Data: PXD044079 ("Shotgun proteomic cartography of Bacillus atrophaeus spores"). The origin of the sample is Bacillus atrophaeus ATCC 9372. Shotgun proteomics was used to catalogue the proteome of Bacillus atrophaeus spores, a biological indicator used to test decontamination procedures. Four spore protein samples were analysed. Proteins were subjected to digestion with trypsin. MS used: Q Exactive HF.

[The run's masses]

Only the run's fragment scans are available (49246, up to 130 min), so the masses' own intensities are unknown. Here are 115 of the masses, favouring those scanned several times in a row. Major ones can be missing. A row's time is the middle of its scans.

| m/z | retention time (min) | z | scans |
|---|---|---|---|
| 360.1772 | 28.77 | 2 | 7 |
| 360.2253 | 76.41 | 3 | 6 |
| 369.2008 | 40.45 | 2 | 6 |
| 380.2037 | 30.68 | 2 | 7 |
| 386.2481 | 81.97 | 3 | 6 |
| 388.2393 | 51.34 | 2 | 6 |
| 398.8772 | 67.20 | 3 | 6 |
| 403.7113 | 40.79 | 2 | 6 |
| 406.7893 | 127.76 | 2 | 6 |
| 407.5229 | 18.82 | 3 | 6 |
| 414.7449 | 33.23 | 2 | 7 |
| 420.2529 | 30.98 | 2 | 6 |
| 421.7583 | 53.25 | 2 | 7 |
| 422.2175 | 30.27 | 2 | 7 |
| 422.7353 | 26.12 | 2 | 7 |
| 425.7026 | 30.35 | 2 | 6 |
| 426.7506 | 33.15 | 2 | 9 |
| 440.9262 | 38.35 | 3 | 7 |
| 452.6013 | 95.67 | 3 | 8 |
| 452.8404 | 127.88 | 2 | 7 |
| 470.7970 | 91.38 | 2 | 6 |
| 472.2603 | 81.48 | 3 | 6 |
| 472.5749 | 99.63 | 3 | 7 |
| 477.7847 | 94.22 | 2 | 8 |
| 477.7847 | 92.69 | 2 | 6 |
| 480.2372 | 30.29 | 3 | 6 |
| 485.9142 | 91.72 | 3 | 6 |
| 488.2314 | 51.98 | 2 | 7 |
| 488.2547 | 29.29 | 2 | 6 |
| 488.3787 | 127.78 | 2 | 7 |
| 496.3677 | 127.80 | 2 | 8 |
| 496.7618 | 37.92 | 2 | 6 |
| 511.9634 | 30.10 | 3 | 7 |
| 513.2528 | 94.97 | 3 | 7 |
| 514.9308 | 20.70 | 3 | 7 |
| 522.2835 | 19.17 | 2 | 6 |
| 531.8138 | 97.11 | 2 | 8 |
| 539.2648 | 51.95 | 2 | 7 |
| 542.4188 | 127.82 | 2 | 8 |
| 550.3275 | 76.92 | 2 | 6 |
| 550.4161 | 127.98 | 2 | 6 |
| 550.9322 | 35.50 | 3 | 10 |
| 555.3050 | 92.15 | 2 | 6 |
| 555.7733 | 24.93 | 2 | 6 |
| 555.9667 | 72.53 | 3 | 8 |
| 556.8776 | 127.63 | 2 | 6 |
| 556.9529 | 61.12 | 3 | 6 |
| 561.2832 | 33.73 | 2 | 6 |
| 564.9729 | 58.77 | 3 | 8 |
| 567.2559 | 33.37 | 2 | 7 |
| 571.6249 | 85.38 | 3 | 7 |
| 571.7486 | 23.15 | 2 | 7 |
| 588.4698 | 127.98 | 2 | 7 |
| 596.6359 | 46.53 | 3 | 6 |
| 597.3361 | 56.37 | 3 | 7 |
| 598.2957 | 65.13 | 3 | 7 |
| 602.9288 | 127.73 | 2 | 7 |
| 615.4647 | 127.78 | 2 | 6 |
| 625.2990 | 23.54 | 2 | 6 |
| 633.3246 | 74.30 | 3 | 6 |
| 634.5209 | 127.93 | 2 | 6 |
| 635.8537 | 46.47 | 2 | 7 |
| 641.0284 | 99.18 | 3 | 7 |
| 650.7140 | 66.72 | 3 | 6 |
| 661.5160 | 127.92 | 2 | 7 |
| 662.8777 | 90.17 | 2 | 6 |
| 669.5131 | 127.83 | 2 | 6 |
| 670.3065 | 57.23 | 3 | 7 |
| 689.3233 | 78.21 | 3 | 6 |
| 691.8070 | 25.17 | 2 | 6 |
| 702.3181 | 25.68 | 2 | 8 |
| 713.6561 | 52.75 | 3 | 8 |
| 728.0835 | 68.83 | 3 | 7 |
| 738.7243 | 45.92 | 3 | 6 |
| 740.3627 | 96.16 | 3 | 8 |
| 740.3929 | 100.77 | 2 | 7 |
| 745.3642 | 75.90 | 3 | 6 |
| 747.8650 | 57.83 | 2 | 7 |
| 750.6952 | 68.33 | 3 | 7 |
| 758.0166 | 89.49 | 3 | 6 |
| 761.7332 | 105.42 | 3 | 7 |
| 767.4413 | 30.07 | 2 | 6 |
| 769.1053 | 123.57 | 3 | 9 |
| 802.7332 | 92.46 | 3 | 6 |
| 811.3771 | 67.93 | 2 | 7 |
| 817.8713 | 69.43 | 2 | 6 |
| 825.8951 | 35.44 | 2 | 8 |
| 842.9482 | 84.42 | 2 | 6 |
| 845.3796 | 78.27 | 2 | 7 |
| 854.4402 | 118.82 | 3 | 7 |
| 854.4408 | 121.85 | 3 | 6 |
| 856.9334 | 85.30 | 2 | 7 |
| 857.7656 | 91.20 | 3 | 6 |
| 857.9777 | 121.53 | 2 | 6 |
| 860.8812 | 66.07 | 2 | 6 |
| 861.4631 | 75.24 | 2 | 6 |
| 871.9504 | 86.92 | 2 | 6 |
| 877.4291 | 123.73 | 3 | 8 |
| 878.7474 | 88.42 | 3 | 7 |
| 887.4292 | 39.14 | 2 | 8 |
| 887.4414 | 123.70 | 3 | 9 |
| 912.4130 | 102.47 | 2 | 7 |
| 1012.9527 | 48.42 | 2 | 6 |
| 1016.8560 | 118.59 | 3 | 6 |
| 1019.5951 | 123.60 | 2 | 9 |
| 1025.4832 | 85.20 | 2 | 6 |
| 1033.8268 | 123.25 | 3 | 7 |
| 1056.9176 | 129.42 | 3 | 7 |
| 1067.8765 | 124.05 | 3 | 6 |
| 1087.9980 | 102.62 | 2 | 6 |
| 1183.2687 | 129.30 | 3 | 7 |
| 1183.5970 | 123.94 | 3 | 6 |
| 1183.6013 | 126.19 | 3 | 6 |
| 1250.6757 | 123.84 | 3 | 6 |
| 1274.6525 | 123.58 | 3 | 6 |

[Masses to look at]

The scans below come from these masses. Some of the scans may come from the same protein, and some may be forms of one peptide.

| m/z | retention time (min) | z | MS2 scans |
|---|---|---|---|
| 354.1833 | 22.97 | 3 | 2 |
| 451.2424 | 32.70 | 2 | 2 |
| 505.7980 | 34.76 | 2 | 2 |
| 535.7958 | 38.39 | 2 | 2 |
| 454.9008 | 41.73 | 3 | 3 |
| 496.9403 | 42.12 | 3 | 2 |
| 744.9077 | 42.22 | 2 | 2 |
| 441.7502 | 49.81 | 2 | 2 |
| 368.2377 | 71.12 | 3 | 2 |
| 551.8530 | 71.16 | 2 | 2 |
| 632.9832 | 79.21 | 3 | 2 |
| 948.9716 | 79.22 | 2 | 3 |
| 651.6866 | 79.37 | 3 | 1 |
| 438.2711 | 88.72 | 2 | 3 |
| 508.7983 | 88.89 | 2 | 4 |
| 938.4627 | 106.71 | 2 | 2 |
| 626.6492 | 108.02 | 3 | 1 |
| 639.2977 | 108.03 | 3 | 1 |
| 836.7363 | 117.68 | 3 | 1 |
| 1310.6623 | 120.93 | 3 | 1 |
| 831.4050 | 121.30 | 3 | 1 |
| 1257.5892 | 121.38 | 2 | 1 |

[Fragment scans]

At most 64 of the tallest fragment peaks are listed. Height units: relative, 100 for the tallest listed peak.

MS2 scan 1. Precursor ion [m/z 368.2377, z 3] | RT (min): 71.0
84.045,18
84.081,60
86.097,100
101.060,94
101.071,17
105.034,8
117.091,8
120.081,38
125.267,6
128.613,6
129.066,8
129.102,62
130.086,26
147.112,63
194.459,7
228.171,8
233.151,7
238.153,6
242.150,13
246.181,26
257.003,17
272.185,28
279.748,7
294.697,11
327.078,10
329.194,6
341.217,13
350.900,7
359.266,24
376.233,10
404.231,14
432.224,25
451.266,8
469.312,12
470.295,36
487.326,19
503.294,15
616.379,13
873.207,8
Annotated peaks: 147.11 [y1]; 246.18 [y2]; 359.27 [y3]; 487.33 [y4]; 228.17 [b2]; 503.29 [b5]; 616.38 [b6]; 129.10 [y1-H2O]; 130.09 [y1-NH3]; 469.31 [y4-H2O]; 470.30 [y4-NH3]; 129.07 [AG internal]; 242.15 [LQ internal]; 341.22 [QLV internal]; 404.23 [KAGF internal]; 84.05 [imm Q-NH3]; 84.08 [imm K-NH3]; 86.10 [imm L/I]; 101.07 [imm Q]; 120.08 [imm F]
Candidate peptides:
* VKAGFLQLVK (0.99)

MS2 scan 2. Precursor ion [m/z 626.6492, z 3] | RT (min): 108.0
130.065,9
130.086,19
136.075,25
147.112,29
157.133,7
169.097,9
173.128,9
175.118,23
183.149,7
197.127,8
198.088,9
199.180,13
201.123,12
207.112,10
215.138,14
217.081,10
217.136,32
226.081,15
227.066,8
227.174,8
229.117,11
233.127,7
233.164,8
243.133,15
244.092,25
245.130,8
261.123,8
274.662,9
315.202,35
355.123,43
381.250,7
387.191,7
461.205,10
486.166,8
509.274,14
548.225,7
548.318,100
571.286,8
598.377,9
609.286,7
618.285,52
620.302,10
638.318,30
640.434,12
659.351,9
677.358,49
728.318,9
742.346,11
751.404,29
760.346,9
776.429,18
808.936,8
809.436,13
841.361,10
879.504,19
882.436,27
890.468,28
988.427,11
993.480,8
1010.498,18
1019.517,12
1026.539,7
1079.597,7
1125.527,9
Annotated peaks: 175.12 [y1]; 548.32 [y4]; 274.66 [y4 2+]; 677.36 [y5]; 776.43 [y6]; 890.47 [y7]; 1019.52 [y8]; 245.13 [b2]; 461.21 [b4]; 760.35 [b7]; 659.35 [y5-H2O]; 742.35 [b7-H2O]; 217.14 [a2]; 136.08 [imm Y]
Candidate peptides:
* MLSEIGEVENVEPYIR (0.99)

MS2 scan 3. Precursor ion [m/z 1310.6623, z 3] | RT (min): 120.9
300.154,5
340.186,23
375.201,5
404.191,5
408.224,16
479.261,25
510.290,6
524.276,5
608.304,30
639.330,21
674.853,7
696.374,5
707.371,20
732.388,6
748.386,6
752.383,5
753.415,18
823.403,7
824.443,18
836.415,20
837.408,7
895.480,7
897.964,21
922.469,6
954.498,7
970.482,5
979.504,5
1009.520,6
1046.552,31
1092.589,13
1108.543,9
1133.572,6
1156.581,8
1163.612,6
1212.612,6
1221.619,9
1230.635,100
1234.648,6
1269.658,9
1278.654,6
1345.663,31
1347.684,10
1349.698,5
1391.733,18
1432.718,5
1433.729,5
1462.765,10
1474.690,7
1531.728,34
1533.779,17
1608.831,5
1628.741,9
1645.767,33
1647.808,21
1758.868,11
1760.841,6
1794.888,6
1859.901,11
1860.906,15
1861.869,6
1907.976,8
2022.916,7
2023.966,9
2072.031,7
Annotated peaks: 408.22 [y3]; 479.26 [y4]; 608.30 [y5]; 707.37 [y6]; 836.42 [y7]; 1046.55 [y9]; 1133.57 [y10]; 1230.64 [y11]; 1345.66 [y12]; 1474.69 [y13]; 1531.73 [y14]; 1645.77 [y15]; 1758.87 [y16]; 1859.90 [y17]; 300.15 [b3]; 510.29 [b5]; 639.33 [b6]; 1108.54 [b10]; 1221.62 [b11]; 1278.65 [b12]; 1391.73 [b13]; 696.37 [b13 2+]; 1462.77 [b14]; 824.44 [b16 2+]; 897.96 [b17 2+]; 954.50 [b18 2+]; 1212.61 [y11-H2O]; 1628.74 [y15-NH3]; 1433.73 [b27-H2O 2+]; 340.19 [LEP internal]; 375.20 [NFL internal]; 404.19 [AANF internal]; 1860.91 [y17 isotope]
Candidate peptides:
* GLEPIEPKEDLGIAANFLYTLNGEDPSPIEVEAFNK (0.99)

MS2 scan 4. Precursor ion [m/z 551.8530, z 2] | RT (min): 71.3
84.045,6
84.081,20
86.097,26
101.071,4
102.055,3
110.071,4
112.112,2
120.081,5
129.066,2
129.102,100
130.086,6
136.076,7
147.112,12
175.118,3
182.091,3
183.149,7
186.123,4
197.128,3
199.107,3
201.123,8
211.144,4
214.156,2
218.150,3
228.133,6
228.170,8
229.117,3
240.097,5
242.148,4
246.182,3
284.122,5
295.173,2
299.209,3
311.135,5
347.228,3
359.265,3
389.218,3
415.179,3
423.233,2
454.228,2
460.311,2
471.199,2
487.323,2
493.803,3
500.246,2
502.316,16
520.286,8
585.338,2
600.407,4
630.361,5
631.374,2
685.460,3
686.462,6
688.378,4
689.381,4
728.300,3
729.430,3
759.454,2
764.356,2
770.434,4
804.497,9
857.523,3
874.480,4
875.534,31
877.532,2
The same neutral mass as scan 1, in a different charge state and at about the same time. Recurring here: scan 1's b2, y1, y2, y3 and y4.
Annotated peaks: 147.11 [y1]; 246.18 [y2]; 359.27 [y3]; 487.32 [y4]; 600.41 [y5]; 804.50 [y7]; 875.53 [y8]; 502.32 [y9 2+]; 228.17 [b2]; 299.21 [b3]; 857.52 [b8]; 129.10 [y1-H2O]; 130.09 [y1-NH3]; 493.80 [y9-NH3 2+]; 211.14 [b2-NH3]; 389.22 [FLQ internal]; 84.05 [imm Q-NH3]; 84.08 [imm K-NH3]; 86.10 [imm L/I]; 101.07 [imm Q]; 120.08 [imm F]
Candidate peptides:
* VKAGFLQLVK (0.99)

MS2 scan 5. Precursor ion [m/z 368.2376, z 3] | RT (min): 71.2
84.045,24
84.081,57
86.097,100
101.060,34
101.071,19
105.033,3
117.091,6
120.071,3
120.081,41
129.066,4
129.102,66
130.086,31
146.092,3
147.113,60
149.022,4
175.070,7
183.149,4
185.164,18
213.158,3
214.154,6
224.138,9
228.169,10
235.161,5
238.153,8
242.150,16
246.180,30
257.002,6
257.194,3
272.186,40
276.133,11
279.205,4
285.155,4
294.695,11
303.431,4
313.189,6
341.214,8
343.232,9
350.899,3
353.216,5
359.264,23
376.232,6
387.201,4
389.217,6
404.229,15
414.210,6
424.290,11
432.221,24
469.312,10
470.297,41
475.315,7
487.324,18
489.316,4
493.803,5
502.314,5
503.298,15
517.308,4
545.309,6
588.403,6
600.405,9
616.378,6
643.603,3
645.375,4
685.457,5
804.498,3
Same precursor as scan 1 and at about the same time. Shared peaks include that scan's b2, b5, b6, y1, y2, y3 and y4.
Annotated peaks: 147.11 [y1]; 246.18 [y2]; 359.26 [y3]; 487.32 [y4]; 600.41 [y5]; 804.50 [y7]; 502.31 [y9 2+]; 228.17 [b2]; 503.30 [b5]; 616.38 [b6]; 129.10 [y1-H2O]; 130.09 [y1-NH3]; 469.31 [y4-H2O]; 470.30 [y4-NH3]; 493.80 [y9-NH3 2+]; 129.07 [AG internal]; 185.16 [LV-CO internal]; 213.16 [LV internal]; 214.15 [LQ-CO internal]; 242.15 [LQ internal]; 276.13 [AGF internal]; 341.21 [QLV internal]; 389.22 [FLQ internal]; 404.23 [KAGF internal]; 84.05 [imm Q-NH3]; 84.08 [imm K-NH3]; 86.10 [imm L/I]; 101.07 [imm Q]; 120.08 [imm F]
Candidate peptides:
* VKAGFLQLVK (0.99)

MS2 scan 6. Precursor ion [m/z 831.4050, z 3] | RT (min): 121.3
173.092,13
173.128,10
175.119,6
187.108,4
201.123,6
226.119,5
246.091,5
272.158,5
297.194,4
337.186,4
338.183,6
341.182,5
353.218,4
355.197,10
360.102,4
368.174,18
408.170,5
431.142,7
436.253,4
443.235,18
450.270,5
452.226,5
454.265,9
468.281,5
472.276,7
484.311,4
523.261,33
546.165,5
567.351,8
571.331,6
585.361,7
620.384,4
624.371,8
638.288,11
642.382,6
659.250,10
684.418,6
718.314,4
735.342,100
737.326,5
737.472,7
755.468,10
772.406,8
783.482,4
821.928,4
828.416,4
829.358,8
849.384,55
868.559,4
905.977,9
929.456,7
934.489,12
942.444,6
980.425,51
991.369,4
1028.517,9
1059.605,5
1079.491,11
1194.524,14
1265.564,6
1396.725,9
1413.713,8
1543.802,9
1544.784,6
Annotated peaks: 175.12 [y1]; 338.18 [y2]; 452.23 [y3]; 523.26 [y4]; 638.29 [y5]; 735.34 [y6]; 368.17 [y6 2+]; 849.38 [y7]; 980.43 [y8]; 1079.49 [y9]; 1194.52 [y10]; 1265.56 [y11]; 173.09 [b2]; 272.16 [b3]; 472.28 [b5]; 585.36 [b6]; 642.38 [b7]; 755.47 [b8]; 868.56 [b9]; 1413.71 [b14]; 718.31 [y6-NH3]; 341.18 [b4-H2O]; 454.27 [b5-H2O]; 567.35 [b6-H2O]; 624.37 [b7-H2O]; 173.13 [SL-CO internal]; 187.11 [VS internal]; 201.12 [SL internal]; 246.09 [MN internal]; 360.10 [DDE internal]; 431.14 [DDEA internal]
Candidate peptides:
* TAVSLLGLLDDEADVMNPDANYR (0.99)

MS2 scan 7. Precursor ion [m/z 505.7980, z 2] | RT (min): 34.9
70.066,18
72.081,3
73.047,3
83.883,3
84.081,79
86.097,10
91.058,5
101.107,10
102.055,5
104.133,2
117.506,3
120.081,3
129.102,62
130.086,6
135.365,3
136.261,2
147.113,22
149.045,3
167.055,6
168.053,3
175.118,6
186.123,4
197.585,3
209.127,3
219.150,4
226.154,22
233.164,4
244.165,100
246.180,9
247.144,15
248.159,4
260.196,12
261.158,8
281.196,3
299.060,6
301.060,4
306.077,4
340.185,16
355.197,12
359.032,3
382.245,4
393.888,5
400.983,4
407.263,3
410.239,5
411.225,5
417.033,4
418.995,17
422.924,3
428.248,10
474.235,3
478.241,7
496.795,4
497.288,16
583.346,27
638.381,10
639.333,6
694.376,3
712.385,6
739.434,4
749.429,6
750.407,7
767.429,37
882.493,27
Annotated peaks: 147.11 [y1]; 244.17 [y2]; 583.35 [y5]; 712.39 [y6]; 882.49 [y8]; 186.12 [b2]; 428.25 [b4]; 638.38 [b6]; 767.43 [b7]; 129.10 [y1-H2O]; 130.09 [y1-NH3]; 226.15 [y2-H2O]; 355.20 [y3-H2O]; 694.38 [y6-H2O]; 281.20 [b3-H2O]; 410.24 [b4-H2O]; 411.23 [b4-NH3]; 750.41 [b7-NH3]; 101.11 [a1]; 739.43 [a7]; 496.80 [precursor-H2O 2+]; 497.29 [precursor-NH3 2+]; 340.19 [LEP internal]; 70.07 [imm P]; 84.08 [imm K-NH3]; 86.10 [imm L/I]; 102.06 [imm E]
Candidate peptides:
* KGLEPIEPK (0.99)

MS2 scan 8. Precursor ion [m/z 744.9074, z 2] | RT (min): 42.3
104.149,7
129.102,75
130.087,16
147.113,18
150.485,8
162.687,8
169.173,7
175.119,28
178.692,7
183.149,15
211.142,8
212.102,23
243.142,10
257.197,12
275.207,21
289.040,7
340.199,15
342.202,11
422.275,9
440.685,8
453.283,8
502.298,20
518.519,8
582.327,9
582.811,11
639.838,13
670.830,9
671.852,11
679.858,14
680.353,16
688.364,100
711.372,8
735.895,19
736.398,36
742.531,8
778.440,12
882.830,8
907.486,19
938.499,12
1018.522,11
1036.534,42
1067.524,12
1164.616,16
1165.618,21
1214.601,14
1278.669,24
Annotated peaks: 147.11 [y1]; 275.21 [y2]; 422.28 [y3]; 778.44 [y6]; 907.49 [y7]; 1036.53 [y8]; 1164.62 [y9]; 582.81 [y9 2+]; 1278.67 [y10]; 639.84 [y10 2+]; 688.36 [y11 2+]; 211.14 [b2]; 453.28 [b4]; 582.33 [b5]; 711.37 [b6]; 938.50 [b8]; 1067.52 [b9]; 1214.60 [b10]; 671.85 [b11 2+]; 129.10 [y1-H2O]; 130.09 [y1-NH3]; 257.20 [y2-H2O]; 1018.52 [y8-H2O]; 679.86 [y11-NH3 2+]; 183.15 [a2]; 735.90 [precursor-H2O 2+]; 736.40 [precursor-NH3 2+]; 212.10 [PN internal]; 340.20 [PNK internal]; 1165.62 [y9 isotope]
Candidate peptides:
* LPNKEELNEFKK (0.99)

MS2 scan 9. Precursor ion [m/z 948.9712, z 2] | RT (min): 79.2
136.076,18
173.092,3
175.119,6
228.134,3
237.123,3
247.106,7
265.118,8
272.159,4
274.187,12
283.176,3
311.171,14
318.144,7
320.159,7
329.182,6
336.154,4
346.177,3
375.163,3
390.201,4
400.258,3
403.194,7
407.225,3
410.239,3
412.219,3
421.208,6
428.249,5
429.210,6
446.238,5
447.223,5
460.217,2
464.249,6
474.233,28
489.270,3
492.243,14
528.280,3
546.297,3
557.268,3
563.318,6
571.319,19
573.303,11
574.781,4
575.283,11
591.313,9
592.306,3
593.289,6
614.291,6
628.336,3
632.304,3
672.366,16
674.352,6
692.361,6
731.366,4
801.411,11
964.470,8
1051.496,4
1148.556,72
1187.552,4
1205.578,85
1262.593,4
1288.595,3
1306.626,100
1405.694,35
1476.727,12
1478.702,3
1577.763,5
Annotated peaks: 175.12 [y1]; 274.19 [y2]; 571.32 [y5]; 672.37 [y6]; 801.41 [y7]; 964.47 [y8]; 1051.50 [y9]; 1148.56 [y10]; 574.78 [y10 2+]; 1205.58 [y11]; 1306.63 [y12]; 1405.69 [y13]; 1476.73 [y14]; 320.16 [b3]; 421.21 [b4]; 492.24 [b5]; 591.31 [b6]; 692.36 [b7]; 403.19 [b4-H2O]; 474.23 [b5-H2O]; 573.30 [b6-H2O]; 674.35 [b7-H2O]; 731.37 [b8-H2O]; 464.25 [a5]; 563.32 [a6]; 173.09 [TA internal]; 237.12 [YT-CO internal]; 247.11 [YT-H2O internal]; 265.12 [YT internal]; 272.16 [TAV internal]; 318.14 [YTA-H2O internal]; 329.18 [AVTG internal]; 336.15 [YTA internal]; 136.08 [imm Y]
Candidate peptides:
* GVYTAVTGPSYETPAEVR (0.99)

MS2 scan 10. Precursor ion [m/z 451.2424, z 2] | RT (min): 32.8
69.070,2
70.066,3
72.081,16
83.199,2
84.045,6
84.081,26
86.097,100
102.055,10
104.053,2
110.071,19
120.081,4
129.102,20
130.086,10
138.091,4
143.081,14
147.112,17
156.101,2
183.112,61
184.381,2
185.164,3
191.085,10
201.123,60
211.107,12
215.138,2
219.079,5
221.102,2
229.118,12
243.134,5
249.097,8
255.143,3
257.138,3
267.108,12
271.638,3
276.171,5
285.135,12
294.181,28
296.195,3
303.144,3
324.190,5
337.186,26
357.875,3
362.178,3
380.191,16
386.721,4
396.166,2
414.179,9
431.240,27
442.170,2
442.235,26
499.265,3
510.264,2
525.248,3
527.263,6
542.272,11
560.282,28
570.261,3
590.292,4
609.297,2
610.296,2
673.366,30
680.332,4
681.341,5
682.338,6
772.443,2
Annotated peaks: 147.11 [y1]; 294.18 [y2]; 431.24 [y3]; 560.28 [y4]; 673.37 [y5]; 337.19 [y5 2+]; 386.72 [y6 2+]; 229.12 [b2]; 129.10 [y1-H2O]; 130.09 [y1-NH3]; 276.17 [y2-H2O]; 542.27 [y4-H2O]; 271.64 [y4-H2O 2+]; 211.11 [b2-H2O]; 324.19 [b3-H2O]; 590.29 [b5-H2O]; 102.06 [a1]; 201.12 [a2]; 442.24 [precursor-H2O 2+]; 215.14 [IE-CO internal]; 243.13 [IE internal]; 249.10 [EH-H2O internal]; 257.14 [HF-CO internal]; 267.11 [EH internal]; 285.14 [HF internal]; 380.19 [IEH internal]; 396.17 [EHF-H2O internal]; 414.18 [EHF internal]; 527.26 [IEHF internal]; 72.08 [imm V]; 84.05 [imm E-H2O]; 84.08 [imm K-NH3]; 86.10 [imm L/I]; 110.07 [imm H]; 120.08 [imm F]
Candidate peptides:
* EVIEHFK (0.99)

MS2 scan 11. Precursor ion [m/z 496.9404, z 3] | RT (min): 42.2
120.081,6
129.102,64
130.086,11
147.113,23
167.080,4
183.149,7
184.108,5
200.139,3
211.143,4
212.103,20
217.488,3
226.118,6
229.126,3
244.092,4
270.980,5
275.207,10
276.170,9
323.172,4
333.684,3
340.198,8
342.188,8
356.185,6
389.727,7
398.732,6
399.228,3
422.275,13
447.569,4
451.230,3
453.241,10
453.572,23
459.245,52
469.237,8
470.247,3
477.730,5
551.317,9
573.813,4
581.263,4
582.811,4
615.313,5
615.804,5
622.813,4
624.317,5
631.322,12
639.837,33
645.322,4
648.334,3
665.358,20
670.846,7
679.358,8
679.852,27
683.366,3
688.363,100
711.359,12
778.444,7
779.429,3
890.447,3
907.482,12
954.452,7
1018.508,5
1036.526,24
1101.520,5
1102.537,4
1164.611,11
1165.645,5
The same neutral mass as scan 8, in a different charge state and at about the same time. Recurring here: scan 8's y3, y6, y7, y8, y9, y9 2+, y10 2+ and y11 2+.
Annotated peaks: 147.11 [y1]; 275.21 [y2]; 422.28 [y3]; 551.32 [y4]; 665.36 [y5]; 778.44 [y6]; 389.73 [y6 2+]; 907.48 [y7]; 1036.53 [y8]; 1164.61 [y9]; 582.81 [y9 2+]; 639.84 [y10 2+]; 688.36 [y11 2+]; 459.25 [y11 3+]; 211.14 [b2]; 711.36 [b6]; 356.19 [b6 2+]; 129.10 [y1-H2O]; 130.09 [y1-NH3]; 648.33 [y5-NH3]; 890.45 [y7-NH3]; 1018.51 [y8-H2O]; 573.81 [y9-H2O 2+]; 631.32 [y10-NH3 2+]; 679.36 [y11-H2O 2+]; 679.85 [y11-NH3 2+]; 183.15 [a2]; 683.37 [a6]; 184.11 [PN-CO internal]; 212.10 [PN internal]; 244.09 [NE internal]; 276.17 [FK internal]; 340.20 [PNK internal]; 469.24 [PNKE internal]; 120.08 [imm F]
Candidate peptides:
* LPNKEELNEFKK (0.99)

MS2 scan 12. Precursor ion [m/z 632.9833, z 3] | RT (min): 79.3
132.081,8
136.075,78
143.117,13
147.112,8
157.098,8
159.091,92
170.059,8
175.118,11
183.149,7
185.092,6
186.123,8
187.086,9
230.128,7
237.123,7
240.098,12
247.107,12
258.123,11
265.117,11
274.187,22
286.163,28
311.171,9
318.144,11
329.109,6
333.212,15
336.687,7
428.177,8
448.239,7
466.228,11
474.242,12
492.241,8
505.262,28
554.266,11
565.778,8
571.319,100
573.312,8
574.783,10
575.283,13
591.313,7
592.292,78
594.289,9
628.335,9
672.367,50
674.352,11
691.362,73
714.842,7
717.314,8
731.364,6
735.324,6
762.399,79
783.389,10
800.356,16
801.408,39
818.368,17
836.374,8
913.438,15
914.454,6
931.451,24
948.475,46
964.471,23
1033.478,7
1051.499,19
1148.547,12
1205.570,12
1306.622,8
The same neutral mass as scan 9, at another charge and at about the same time. The peaks in common include scan 9's y6, y7, y8, y9, y10, y10 2+, y11 and y12.
Annotated peaks: 175.12 [y1]; 274.19 [y2]; 571.32 [y5]; 286.16 [y5 2+]; 672.37 [y6]; 336.69 [y6 2+]; 801.41 [y7]; 964.47 [y8]; 1051.50 [y9]; 1148.55 [y10]; 574.78 [y10 2+]; 1205.57 [y11]; 1306.62 [y12]; 157.10 [b2]; 492.24 [b5]; 591.31 [b6]; 565.78 [y10-H2O 2+]; 594.29 [y11-H2O 2+]; 674.35 [b7-H2O]; 731.36 [b8-H2O]; 185.09 [PS internal]; 237.12 [YT-CO internal]; 247.11 [YT-H2O internal]; 265.12 [YT internal]; 136.08 [imm Y]; 575.28 [y10 2+ isotope]
Candidate peptides:
* GVYTAVTGPSYETPAEVR (0.99)

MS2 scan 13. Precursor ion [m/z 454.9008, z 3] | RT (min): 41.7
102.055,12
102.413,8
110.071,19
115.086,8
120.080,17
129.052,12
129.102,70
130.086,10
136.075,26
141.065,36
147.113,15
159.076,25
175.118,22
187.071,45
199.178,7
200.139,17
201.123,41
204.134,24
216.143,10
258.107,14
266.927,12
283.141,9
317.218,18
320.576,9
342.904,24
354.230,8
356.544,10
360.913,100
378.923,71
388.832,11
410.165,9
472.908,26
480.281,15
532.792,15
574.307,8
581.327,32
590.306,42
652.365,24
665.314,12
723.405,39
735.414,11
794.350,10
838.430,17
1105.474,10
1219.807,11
Annotated peaks: none made
Candidate peptides: unassigned

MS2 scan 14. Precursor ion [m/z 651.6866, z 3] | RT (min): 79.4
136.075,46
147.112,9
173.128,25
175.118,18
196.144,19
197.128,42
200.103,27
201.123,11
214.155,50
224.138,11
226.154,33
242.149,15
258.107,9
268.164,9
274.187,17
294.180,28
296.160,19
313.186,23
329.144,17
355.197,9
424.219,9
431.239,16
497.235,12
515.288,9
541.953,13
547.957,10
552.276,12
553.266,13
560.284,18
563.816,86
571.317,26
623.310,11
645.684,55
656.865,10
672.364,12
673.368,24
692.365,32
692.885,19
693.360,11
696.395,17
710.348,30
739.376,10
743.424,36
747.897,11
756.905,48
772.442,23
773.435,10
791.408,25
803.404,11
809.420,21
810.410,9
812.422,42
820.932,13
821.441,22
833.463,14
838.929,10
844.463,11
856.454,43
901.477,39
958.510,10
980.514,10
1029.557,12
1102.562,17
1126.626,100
Compared with scan 10, this peptide measures about 1051.57 Da heavier. Shared peaks include that scan's y1, y2, y3, y4 and y5.
Annotated peaks: 147.11 [y1]; 294.18 [y2]; 431.24 [y3]; 560.28 [y4]; 673.37 [y5]; 772.44 [y6]; 901.48 [y7]; 515.29 [y8 2+]; 1126.63 [y9]; 563.82 [y9 2+]; 656.87 [y11 2+]; 756.91 [y13 2+]; 820.93 [y14 2+]; 856.45 [y15 2+]; 242.15 [b2]; 313.19 [b3]; 747.90 [y13-H2O 2+]; 812.42 [y14-NH3 2+]; 224.14 [b2-H2O]; 296.16 [b3-NH3]; 424.22 [b4-NH3]; 552.28 [b5-H2O]; 553.27 [b5-NH3]; 623.31 [b6-H2O]; 710.35 [b7-H2O]; 809.42 [b8-H2O]; 821.44 [b15-H2O 2+]; 214.16 [a2]; 645.68 [precursor-H2O 3+]; 197.13 [VP internal]; 200.10 [AQ internal]; 226.15 [PK internal]; 258.11 [QE internal]; 329.14 [AQE internal]; 355.20 [PKE internal]; 696.40 [PKEVIE internal]
Candidate peptides:
* QLAQEASVPKEVIEHFK (0.99)

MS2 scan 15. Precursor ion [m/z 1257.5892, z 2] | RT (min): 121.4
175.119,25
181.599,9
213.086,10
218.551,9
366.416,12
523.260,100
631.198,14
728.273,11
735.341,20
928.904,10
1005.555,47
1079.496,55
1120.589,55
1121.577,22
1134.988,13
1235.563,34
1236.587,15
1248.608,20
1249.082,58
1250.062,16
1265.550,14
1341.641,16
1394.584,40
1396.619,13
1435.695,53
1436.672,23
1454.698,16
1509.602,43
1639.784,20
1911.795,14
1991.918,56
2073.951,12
Annotated peaks: 175.12 [y1]; 523.26 [y4]; 735.34 [y6]; 1079.50 [y9]; 1265.55 [y11]; 1394.58 [y12]; 1509.60 [y13]; 1005.56 [b10]; 1120.59 [b11]; 1435.70 [b14]; 1991.92 [b19]; 1911.80 [y17-H2O]; 1248.61 [precursor-H2O 2+]; 1249.08 [precursor-NH3 2+]; 213.09 [PD internal]
Candidate peptides:
* TAVSLLGLLDDEADVMNPDANYR + a sodium ion in place of a proton (+21.982 Da) (site open) (0.40)

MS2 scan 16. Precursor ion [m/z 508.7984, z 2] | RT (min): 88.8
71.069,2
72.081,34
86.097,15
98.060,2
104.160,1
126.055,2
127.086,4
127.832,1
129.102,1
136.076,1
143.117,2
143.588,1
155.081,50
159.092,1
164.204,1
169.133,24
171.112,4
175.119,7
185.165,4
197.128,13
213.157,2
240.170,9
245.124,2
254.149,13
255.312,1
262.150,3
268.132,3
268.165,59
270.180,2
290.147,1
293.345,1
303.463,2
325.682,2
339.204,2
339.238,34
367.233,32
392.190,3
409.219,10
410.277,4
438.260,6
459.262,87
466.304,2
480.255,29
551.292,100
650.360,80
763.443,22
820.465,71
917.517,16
Annotated peaks: 175.12 [y1]; 262.15 [y2]; 409.22 [y3]; 480.26 [y4]; 551.29 [y5]; 650.36 [y6]; 325.68 [y6 2+]; 763.44 [y7]; 820.47 [y8]; 917.52 [y9]; 459.26 [y9 2+]; 197.13 [b2]; 254.15 [b3]; 367.23 [b4]; 466.30 [b5]; 245.12 [y2-NH3]; 392.19 [y3-NH3]; 169.13 [a2]; 339.24 [a4]; 127.09 [PG-CO internal]; 143.12 [GL-CO internal]; 155.08 [PG internal]; 171.11 [GL internal]; 185.17 [LV-CO internal]; 213.16 [LV internal]; 268.17 [PGL internal]; 270.18 [GLV internal]; 290.15 [AAF internal]; 72.08 [imm V]; 86.10 [imm L/I]
Candidate peptides:
* VPGLVAAFSR (0.99)

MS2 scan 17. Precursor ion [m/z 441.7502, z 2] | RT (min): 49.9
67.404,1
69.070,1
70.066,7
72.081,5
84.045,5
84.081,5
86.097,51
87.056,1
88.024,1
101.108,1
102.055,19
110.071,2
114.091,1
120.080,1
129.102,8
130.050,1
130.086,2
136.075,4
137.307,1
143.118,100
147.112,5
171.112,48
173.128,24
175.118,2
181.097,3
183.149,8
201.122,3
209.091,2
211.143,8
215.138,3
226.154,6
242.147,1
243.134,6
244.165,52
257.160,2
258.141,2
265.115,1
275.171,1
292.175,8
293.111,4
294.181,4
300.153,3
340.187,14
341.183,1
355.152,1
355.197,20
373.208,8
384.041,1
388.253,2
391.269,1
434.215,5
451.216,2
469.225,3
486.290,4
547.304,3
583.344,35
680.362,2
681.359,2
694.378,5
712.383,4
Relative to scan 7, this peptide measures about 128.10 Da lighter. Shared peaks include that scan's y1, y2, y5 and y6. Moved by the same mass: that scan's b4 to 300.15 (b3 here).
Annotated peaks: 147.11 [y1]; 244.17 [y2]; 373.21 [y3]; 486.29 [y4]; 583.34 [y5]; 292.18 [y5 2+]; 712.38 [y6]; 171.11 [b2]; 300.15 [b3]; 129.10 [y1-H2O]; 130.09 [y1-NH3]; 226.15 [y2-H2O]; 355.20 [y3-H2O]; 694.38 [y6-H2O]; 143.12 [a2]; 183.15 [PI-CO internal]; 211.14 [PI internal]; 215.14 [LE-CO internal]; 243.13 [LE internal]; 340.19 [LEP internal]; 469.23 [EPIE internal]; 70.07 [imm P]; 84.05 [imm E-H2O]; 84.08 [imm K-NH3]; 86.10 [imm L/I]; 101.11 [imm K]; 102.06 [imm E]
Candidate peptides:
* GLEPIEPK (0.99)

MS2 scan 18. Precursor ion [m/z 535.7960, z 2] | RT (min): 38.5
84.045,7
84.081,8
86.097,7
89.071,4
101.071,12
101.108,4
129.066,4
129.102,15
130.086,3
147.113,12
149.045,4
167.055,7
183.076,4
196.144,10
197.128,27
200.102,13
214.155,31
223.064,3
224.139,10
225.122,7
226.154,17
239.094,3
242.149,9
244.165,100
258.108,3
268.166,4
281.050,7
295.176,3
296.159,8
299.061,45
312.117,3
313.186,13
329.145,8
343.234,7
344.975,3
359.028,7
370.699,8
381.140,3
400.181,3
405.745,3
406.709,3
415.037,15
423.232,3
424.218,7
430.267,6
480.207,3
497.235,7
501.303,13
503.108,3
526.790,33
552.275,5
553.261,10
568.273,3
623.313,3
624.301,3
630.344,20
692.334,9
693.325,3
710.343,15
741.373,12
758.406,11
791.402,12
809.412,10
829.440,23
Compared with scan 14, this peptide measures about 882.46 Da lighter. Recurring here: that scan's b2, b3 and y1. Shifted by that mass: that scan's y9 to 244.17 (y2 here).
Annotated peaks: 147.11 [y1]; 244.17 [y2]; 343.23 [y3]; 430.27 [y4]; 501.30 [y5]; 630.34 [y6]; 758.41 [y7]; 829.44 [y8]; 242.15 [b2]; 313.19 [b3]; 129.10 [y1-H2O]; 130.09 [y1-NH3]; 226.15 [y2-H2O]; 741.37 [y7-NH3]; 370.70 [y7-H2O 2+]; 406.71 [y8-NH3 2+]; 224.14 [b2-H2O]; 225.12 [b2-NH3]; 295.18 [b3-H2O]; 296.16 [b3-NH3]; 423.23 [b4-H2O]; 424.22 [b4-NH3]; 552.28 [b5-H2O]; 553.26 [b5-NH3]; 623.31 [b6-H2O]; 624.30 [b6-NH3]; 710.34 [b7-H2O]; 809.41 [b8-H2O]; 101.07 [a1]; 214.16 [a2]; 526.79 [precursor-H2O 2+]; 197.13 [VP internal]; 200.10 [AQ internal]; 258.11 [QE internal]; 329.15 [AQE internal]; 400.18 [AQEA internal]; 84.05 [imm E-H2O]; 84.08 [imm K-NH3]; 86.10 [imm L/I]; 101.11 [imm K]
Candidate peptides:
* QLAQEASVPK (0.99)

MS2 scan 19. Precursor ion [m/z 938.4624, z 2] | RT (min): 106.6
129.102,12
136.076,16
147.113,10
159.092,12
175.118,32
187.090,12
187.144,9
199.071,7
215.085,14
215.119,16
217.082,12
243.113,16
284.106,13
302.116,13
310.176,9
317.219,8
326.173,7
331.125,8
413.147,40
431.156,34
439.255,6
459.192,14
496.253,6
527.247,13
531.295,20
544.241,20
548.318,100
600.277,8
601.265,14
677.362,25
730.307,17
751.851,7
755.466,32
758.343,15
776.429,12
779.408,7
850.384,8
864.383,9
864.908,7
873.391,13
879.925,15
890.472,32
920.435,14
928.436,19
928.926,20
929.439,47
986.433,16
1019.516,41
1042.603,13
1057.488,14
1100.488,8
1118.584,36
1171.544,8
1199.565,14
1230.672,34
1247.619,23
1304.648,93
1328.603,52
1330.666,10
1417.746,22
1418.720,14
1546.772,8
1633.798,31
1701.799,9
Annotated peaks: none made
Candidate peptides: no peptide assigned

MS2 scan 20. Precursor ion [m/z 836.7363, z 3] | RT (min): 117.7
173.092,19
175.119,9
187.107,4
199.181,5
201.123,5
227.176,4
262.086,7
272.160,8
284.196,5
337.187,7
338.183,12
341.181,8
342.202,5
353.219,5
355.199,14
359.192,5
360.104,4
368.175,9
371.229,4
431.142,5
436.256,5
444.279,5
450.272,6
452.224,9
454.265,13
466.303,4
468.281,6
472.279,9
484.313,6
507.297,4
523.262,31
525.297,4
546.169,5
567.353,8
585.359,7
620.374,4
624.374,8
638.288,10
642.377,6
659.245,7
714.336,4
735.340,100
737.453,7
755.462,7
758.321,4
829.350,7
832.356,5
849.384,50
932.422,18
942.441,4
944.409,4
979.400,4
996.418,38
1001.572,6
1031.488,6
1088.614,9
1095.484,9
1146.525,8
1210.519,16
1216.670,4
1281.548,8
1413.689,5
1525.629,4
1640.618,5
Relative to scan 6, the neutral mass is about 15.99 Da heavier. Recurring here: that scan's y1, y2, y3, y4, y5, y6, y6 2+ and y7. Moved by the same mass: scan 6's y8 to 996.42, y9 to 1095.48, y10 to 1210.52, y11 to 1281.55.
Annotated peaks: 175.12 [y1]; 338.18 [y2]; 452.22 [y3]; 523.26 [y4]; 638.29 [y5]; 735.34 [y6]; 368.18 [y6 2+]; 849.38 [y7]; 996.42 [y8]; 1095.48 [y9]; 1210.52 [y10]; 1281.55 [y11]; 1525.63 [y13]; 173.09 [b2]; 272.16 [b3]; 359.19 [b4]; 472.28 [b5]; 585.36 [b6]; 642.38 [b7]; 755.46 [b8]; 832.36 [y7-NH3]; 932.42 [y8-CH4SO]; 979.40 [y8-NH3]; 1031.49 [y9-CH4SO]; 341.18 [b4-H2O]; 454.27 [b5-H2O]; 567.35 [b6-H2O]; 624.37 [b7-H2O]; 737.45 [b8-H2O]; 444.28 [a5]; 187.11 [VS internal]; 201.12 [SL internal]; 262.09 [M[Oxidation]N internal]; 284.20 [LLG internal]; 360.10 [DDE internal]; 371.23 [AVSL internal]; 431.14 [DDEA internal]
Candidate peptides:
* TAVSLLGLLDDEADVM[Oxidation]NPDANYR (0.99)
Apparently also in the isolation window: LLDIQSPELAIVFGR [z=2] - 227.18 [b2]; 342.20 [b3]; 1001.57 [y9]; 1088.61 [y10]; 1216.67 [y11]

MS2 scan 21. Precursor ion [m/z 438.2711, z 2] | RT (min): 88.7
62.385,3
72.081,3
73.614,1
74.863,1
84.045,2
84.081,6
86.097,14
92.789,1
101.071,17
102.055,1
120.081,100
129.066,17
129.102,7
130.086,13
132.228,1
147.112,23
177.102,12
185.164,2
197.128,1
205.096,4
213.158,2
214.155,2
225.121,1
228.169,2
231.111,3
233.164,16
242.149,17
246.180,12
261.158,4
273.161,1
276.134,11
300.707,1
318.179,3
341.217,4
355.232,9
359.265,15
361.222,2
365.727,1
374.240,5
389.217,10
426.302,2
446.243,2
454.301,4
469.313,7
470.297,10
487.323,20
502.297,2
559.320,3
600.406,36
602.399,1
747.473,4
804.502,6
Compared with scan 5, this peptide measures about 227.16 Da lighter. The peaks in common include scan 5's y1, y2, y3, y4, y5 and y7. Shifted by that mass: that scan's b5 to 276.13 (b3 here), b6 to 389.22 (b4 here).
Annotated peaks: 147.11 [y1]; 246.18 [y2]; 359.27 [y3]; 487.32 [y4]; 600.41 [y5]; 300.71 [y5 2+]; 747.47 [y6]; 374.24 [y6 2+]; 804.50 [y7]; 129.07 [b2]; 276.13 [b3]; 389.22 [b4]; 129.10 [y1-H2O]; 130.09 [y1-NH3]; 228.17 [y2-H2O]; 469.31 [y4-H2O]; 470.30 [y4-NH3]; 365.73 [y6-NH3 2+]; 101.07 [a2]; 361.22 [a4]; 177.10 [GF-CO internal]; 185.16 [LV-CO internal]; 205.10 [GF internal]; 213.16 [LV internal]; 214.16 [LQ-CO internal]; 233.16 [FL-CO internal]; 242.15 [LQ internal]; 261.16 [FL internal]; 318.18 [GFL internal]; 341.22 [QLV internal]; 355.23 [LQL internal]; 454.30 [LQLV internal]; 72.08 [imm V]; 84.05 [imm Q-NH3]; 84.08 [imm K-NH3]; 86.10 [imm L/I]; 120.08 [imm F]
Candidate peptides:
* AGFLQLVK (0.99)

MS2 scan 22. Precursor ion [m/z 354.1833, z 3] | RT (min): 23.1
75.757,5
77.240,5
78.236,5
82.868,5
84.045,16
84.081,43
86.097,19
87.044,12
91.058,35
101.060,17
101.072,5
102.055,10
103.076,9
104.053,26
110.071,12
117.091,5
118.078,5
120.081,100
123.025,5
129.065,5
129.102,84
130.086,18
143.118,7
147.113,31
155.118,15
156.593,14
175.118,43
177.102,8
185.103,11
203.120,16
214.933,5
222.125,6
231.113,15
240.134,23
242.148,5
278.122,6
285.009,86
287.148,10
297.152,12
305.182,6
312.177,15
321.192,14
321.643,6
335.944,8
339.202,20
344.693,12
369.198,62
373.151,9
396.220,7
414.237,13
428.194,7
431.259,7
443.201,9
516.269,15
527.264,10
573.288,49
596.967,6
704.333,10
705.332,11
Annotated peaks: 175.12 [y1]; 312.18 [y2]; 156.59 [y2 2+]; 369.20 [y3]; 185.10 [y3 2+]; 516.27 [y4]; 573.29 [y5]; 287.15 [y5 2+]; 704.33 [y6]; 240.13 [b2-H2O]; 339.20 [b3-H2O]; 527.26 [b5-H2O]; 102.06 [a1]; 84.05 [imm E-H2O]; 84.08 [imm K-NH3]; 104.05 [imm M]; 110.07 [imm H]; 120.08 [imm F]
Candidate peptides:
* EKVMGFGHR (0.99)

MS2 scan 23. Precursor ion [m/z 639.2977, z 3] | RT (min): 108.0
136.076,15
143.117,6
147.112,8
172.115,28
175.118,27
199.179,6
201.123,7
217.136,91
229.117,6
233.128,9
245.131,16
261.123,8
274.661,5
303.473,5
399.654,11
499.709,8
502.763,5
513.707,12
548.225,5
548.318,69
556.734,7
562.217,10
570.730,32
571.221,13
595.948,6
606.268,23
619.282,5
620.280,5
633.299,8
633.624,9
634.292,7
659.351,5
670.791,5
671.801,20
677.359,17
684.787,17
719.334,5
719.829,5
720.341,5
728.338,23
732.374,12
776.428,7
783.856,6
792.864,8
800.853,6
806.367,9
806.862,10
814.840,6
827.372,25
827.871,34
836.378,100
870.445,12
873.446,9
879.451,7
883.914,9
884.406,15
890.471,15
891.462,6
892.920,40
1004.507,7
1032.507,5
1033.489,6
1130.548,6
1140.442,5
Against scan 2, the neutral mass is about 37.95 Da heavier. Shared peaks include that scan's b2, y1, y4, y4 2+, y5, y6 and y7.
Annotated peaks: 175.12 [y1]; 548.32 [y4]; 274.66 [y4 2+]; 677.36 [y5]; 776.43 [y6]; 890.47 [y7]; 671.80 [y11 2+]; 728.34 [y12 2+]; 792.86 [y13 2+]; 836.38 [y14 2+]; 892.92 [y15 2+]; 245.13 [b2]; 1140.44 [b10]; 659.35 [y5-H2O]; 873.45 [y7-NH3]; 719.33 [y12-H2O 2+]; 719.83 [y12-NH3 2+]; 783.86 [y13-H2O 2+]; 827.37 [y14-H2O 2+]; 827.87 [y14-NH3 2+]; 883.91 [y15-H2O 2+]; 884.41 [y15-NH3 2+]; 217.14 [a2]; 633.30 [precursor-H2O 3+]; 633.62 [precursor-NH3 3+]; 201.12 [LS internal]; 229.12 [VE internal]; 233.13 [PY-CO internal]; 261.12 [PY internal]; 136.08 [imm Y]
Candidate peptides:
* MLSEIGEVENVEPYIR with a calcium ion in place of two protons (+37.947 Da) (unlocalised) (0.90)

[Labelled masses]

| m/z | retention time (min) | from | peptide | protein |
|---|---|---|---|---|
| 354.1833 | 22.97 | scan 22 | EKVMGFGHR | Citrate synthase (A0ABM5LZZ4) |
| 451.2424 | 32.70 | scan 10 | EVIEHFK | Citrate synthase (A0ABM5LZZ4) |
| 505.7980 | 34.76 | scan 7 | KGLEPIEPK | Citrate synthase (A0ABM5LZZ4) |
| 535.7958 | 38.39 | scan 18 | QLAQEASVPK | Citrate synthase (A0ABM5LZZ4) |
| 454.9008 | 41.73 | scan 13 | no label | - |
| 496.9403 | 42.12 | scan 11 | LPNKEELNEFKK | Citrate synthase (A0ABM5LZZ4) |
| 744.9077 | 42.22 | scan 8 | LPNKEELNEFKK | Citrate synthase (A0ABM5LZZ4) |
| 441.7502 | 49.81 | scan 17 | GLEPIEPK | Citrate synthase (A0ABM5LZZ4) |
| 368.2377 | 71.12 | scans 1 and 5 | VKAGFLQLVK | Purine nucleoside phosphorylase (A0ABN3ZAJ5) |
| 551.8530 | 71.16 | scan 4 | VKAGFLQLVK | Purine nucleoside phosphorylase (A0ABN3ZAJ5) |
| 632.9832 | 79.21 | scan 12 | GVYTAVTGPSYETPAEVR | Purine nucleoside phosphorylase (A0ABN3ZAJ5) |
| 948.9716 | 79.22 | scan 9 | GVYTAVTGPSYETPAEVR | Purine nucleoside phosphorylase (A0ABN3ZAJ5) |
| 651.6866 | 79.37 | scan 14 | QLAQEASVPKEVIEHFK | Citrate synthase (A0ABM5LZZ4) |
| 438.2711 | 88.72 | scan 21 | AGFLQLVK | Purine nucleoside phosphorylase (A0ABN3ZAJ5) |
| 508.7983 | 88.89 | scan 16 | VPGLVAAFSR | Citrate synthase (A0ABM5LZZ4) |
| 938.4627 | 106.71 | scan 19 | no label | - |
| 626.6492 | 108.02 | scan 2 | MLSEIGEVENVEPYIR | Citrate synthase (A0ABM5LZZ4) |
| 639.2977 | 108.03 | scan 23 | MLSEIGEVENVEPYIR and a calcium ion in place of two protons (+37.947 Da), position not fixed by the fragments | Citrate synthase (A0ABM5LZZ4) |
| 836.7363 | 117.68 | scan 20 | TAVSLLGLLDDEADVM[Oxidation]NPDANYR | Citrate synthase (A0ABM5LZZ4) |
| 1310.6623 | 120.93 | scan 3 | GLEPIEPKEDLGIAANFLYTLNGEDPSPIEVEAFNK | Citrate synthase (A0ABM5LZZ4) |
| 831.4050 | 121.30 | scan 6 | TAVSLLGLLDDEADVMNPDANYR | Citrate synthase (A0ABM5LZZ4) |
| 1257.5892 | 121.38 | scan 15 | TAVSLLGLLDDEADVMNPDANYR, carrying a sodium ion in place of a proton (+21.982 Da) at an undetermined site (only a guess) | Citrate synthase (A0ABM5LZZ4), if the peptide is right |

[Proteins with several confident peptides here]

- Scans 1, 4, 5, 9, 12 and 21: 3 peptides of Purine nucleoside phosphorylase (BATR1942_10025, A0ABN3ZAJ5). These scans cover residues 180-197 and 255-264 of its 271 residues.
- Scans 2, 3, 6, 7, 8, 10, 11, 14, 16, 17, 18, 20, 22 and 23: 11 peptides of Citrate synthase (BATR1942_12355, A0ABM5LZZ4). These scans cover residues 53-81, 96-118, 127-136, 139-175, 228-243 and 250-258 of its 372 residues. Scan 15 may belong here too.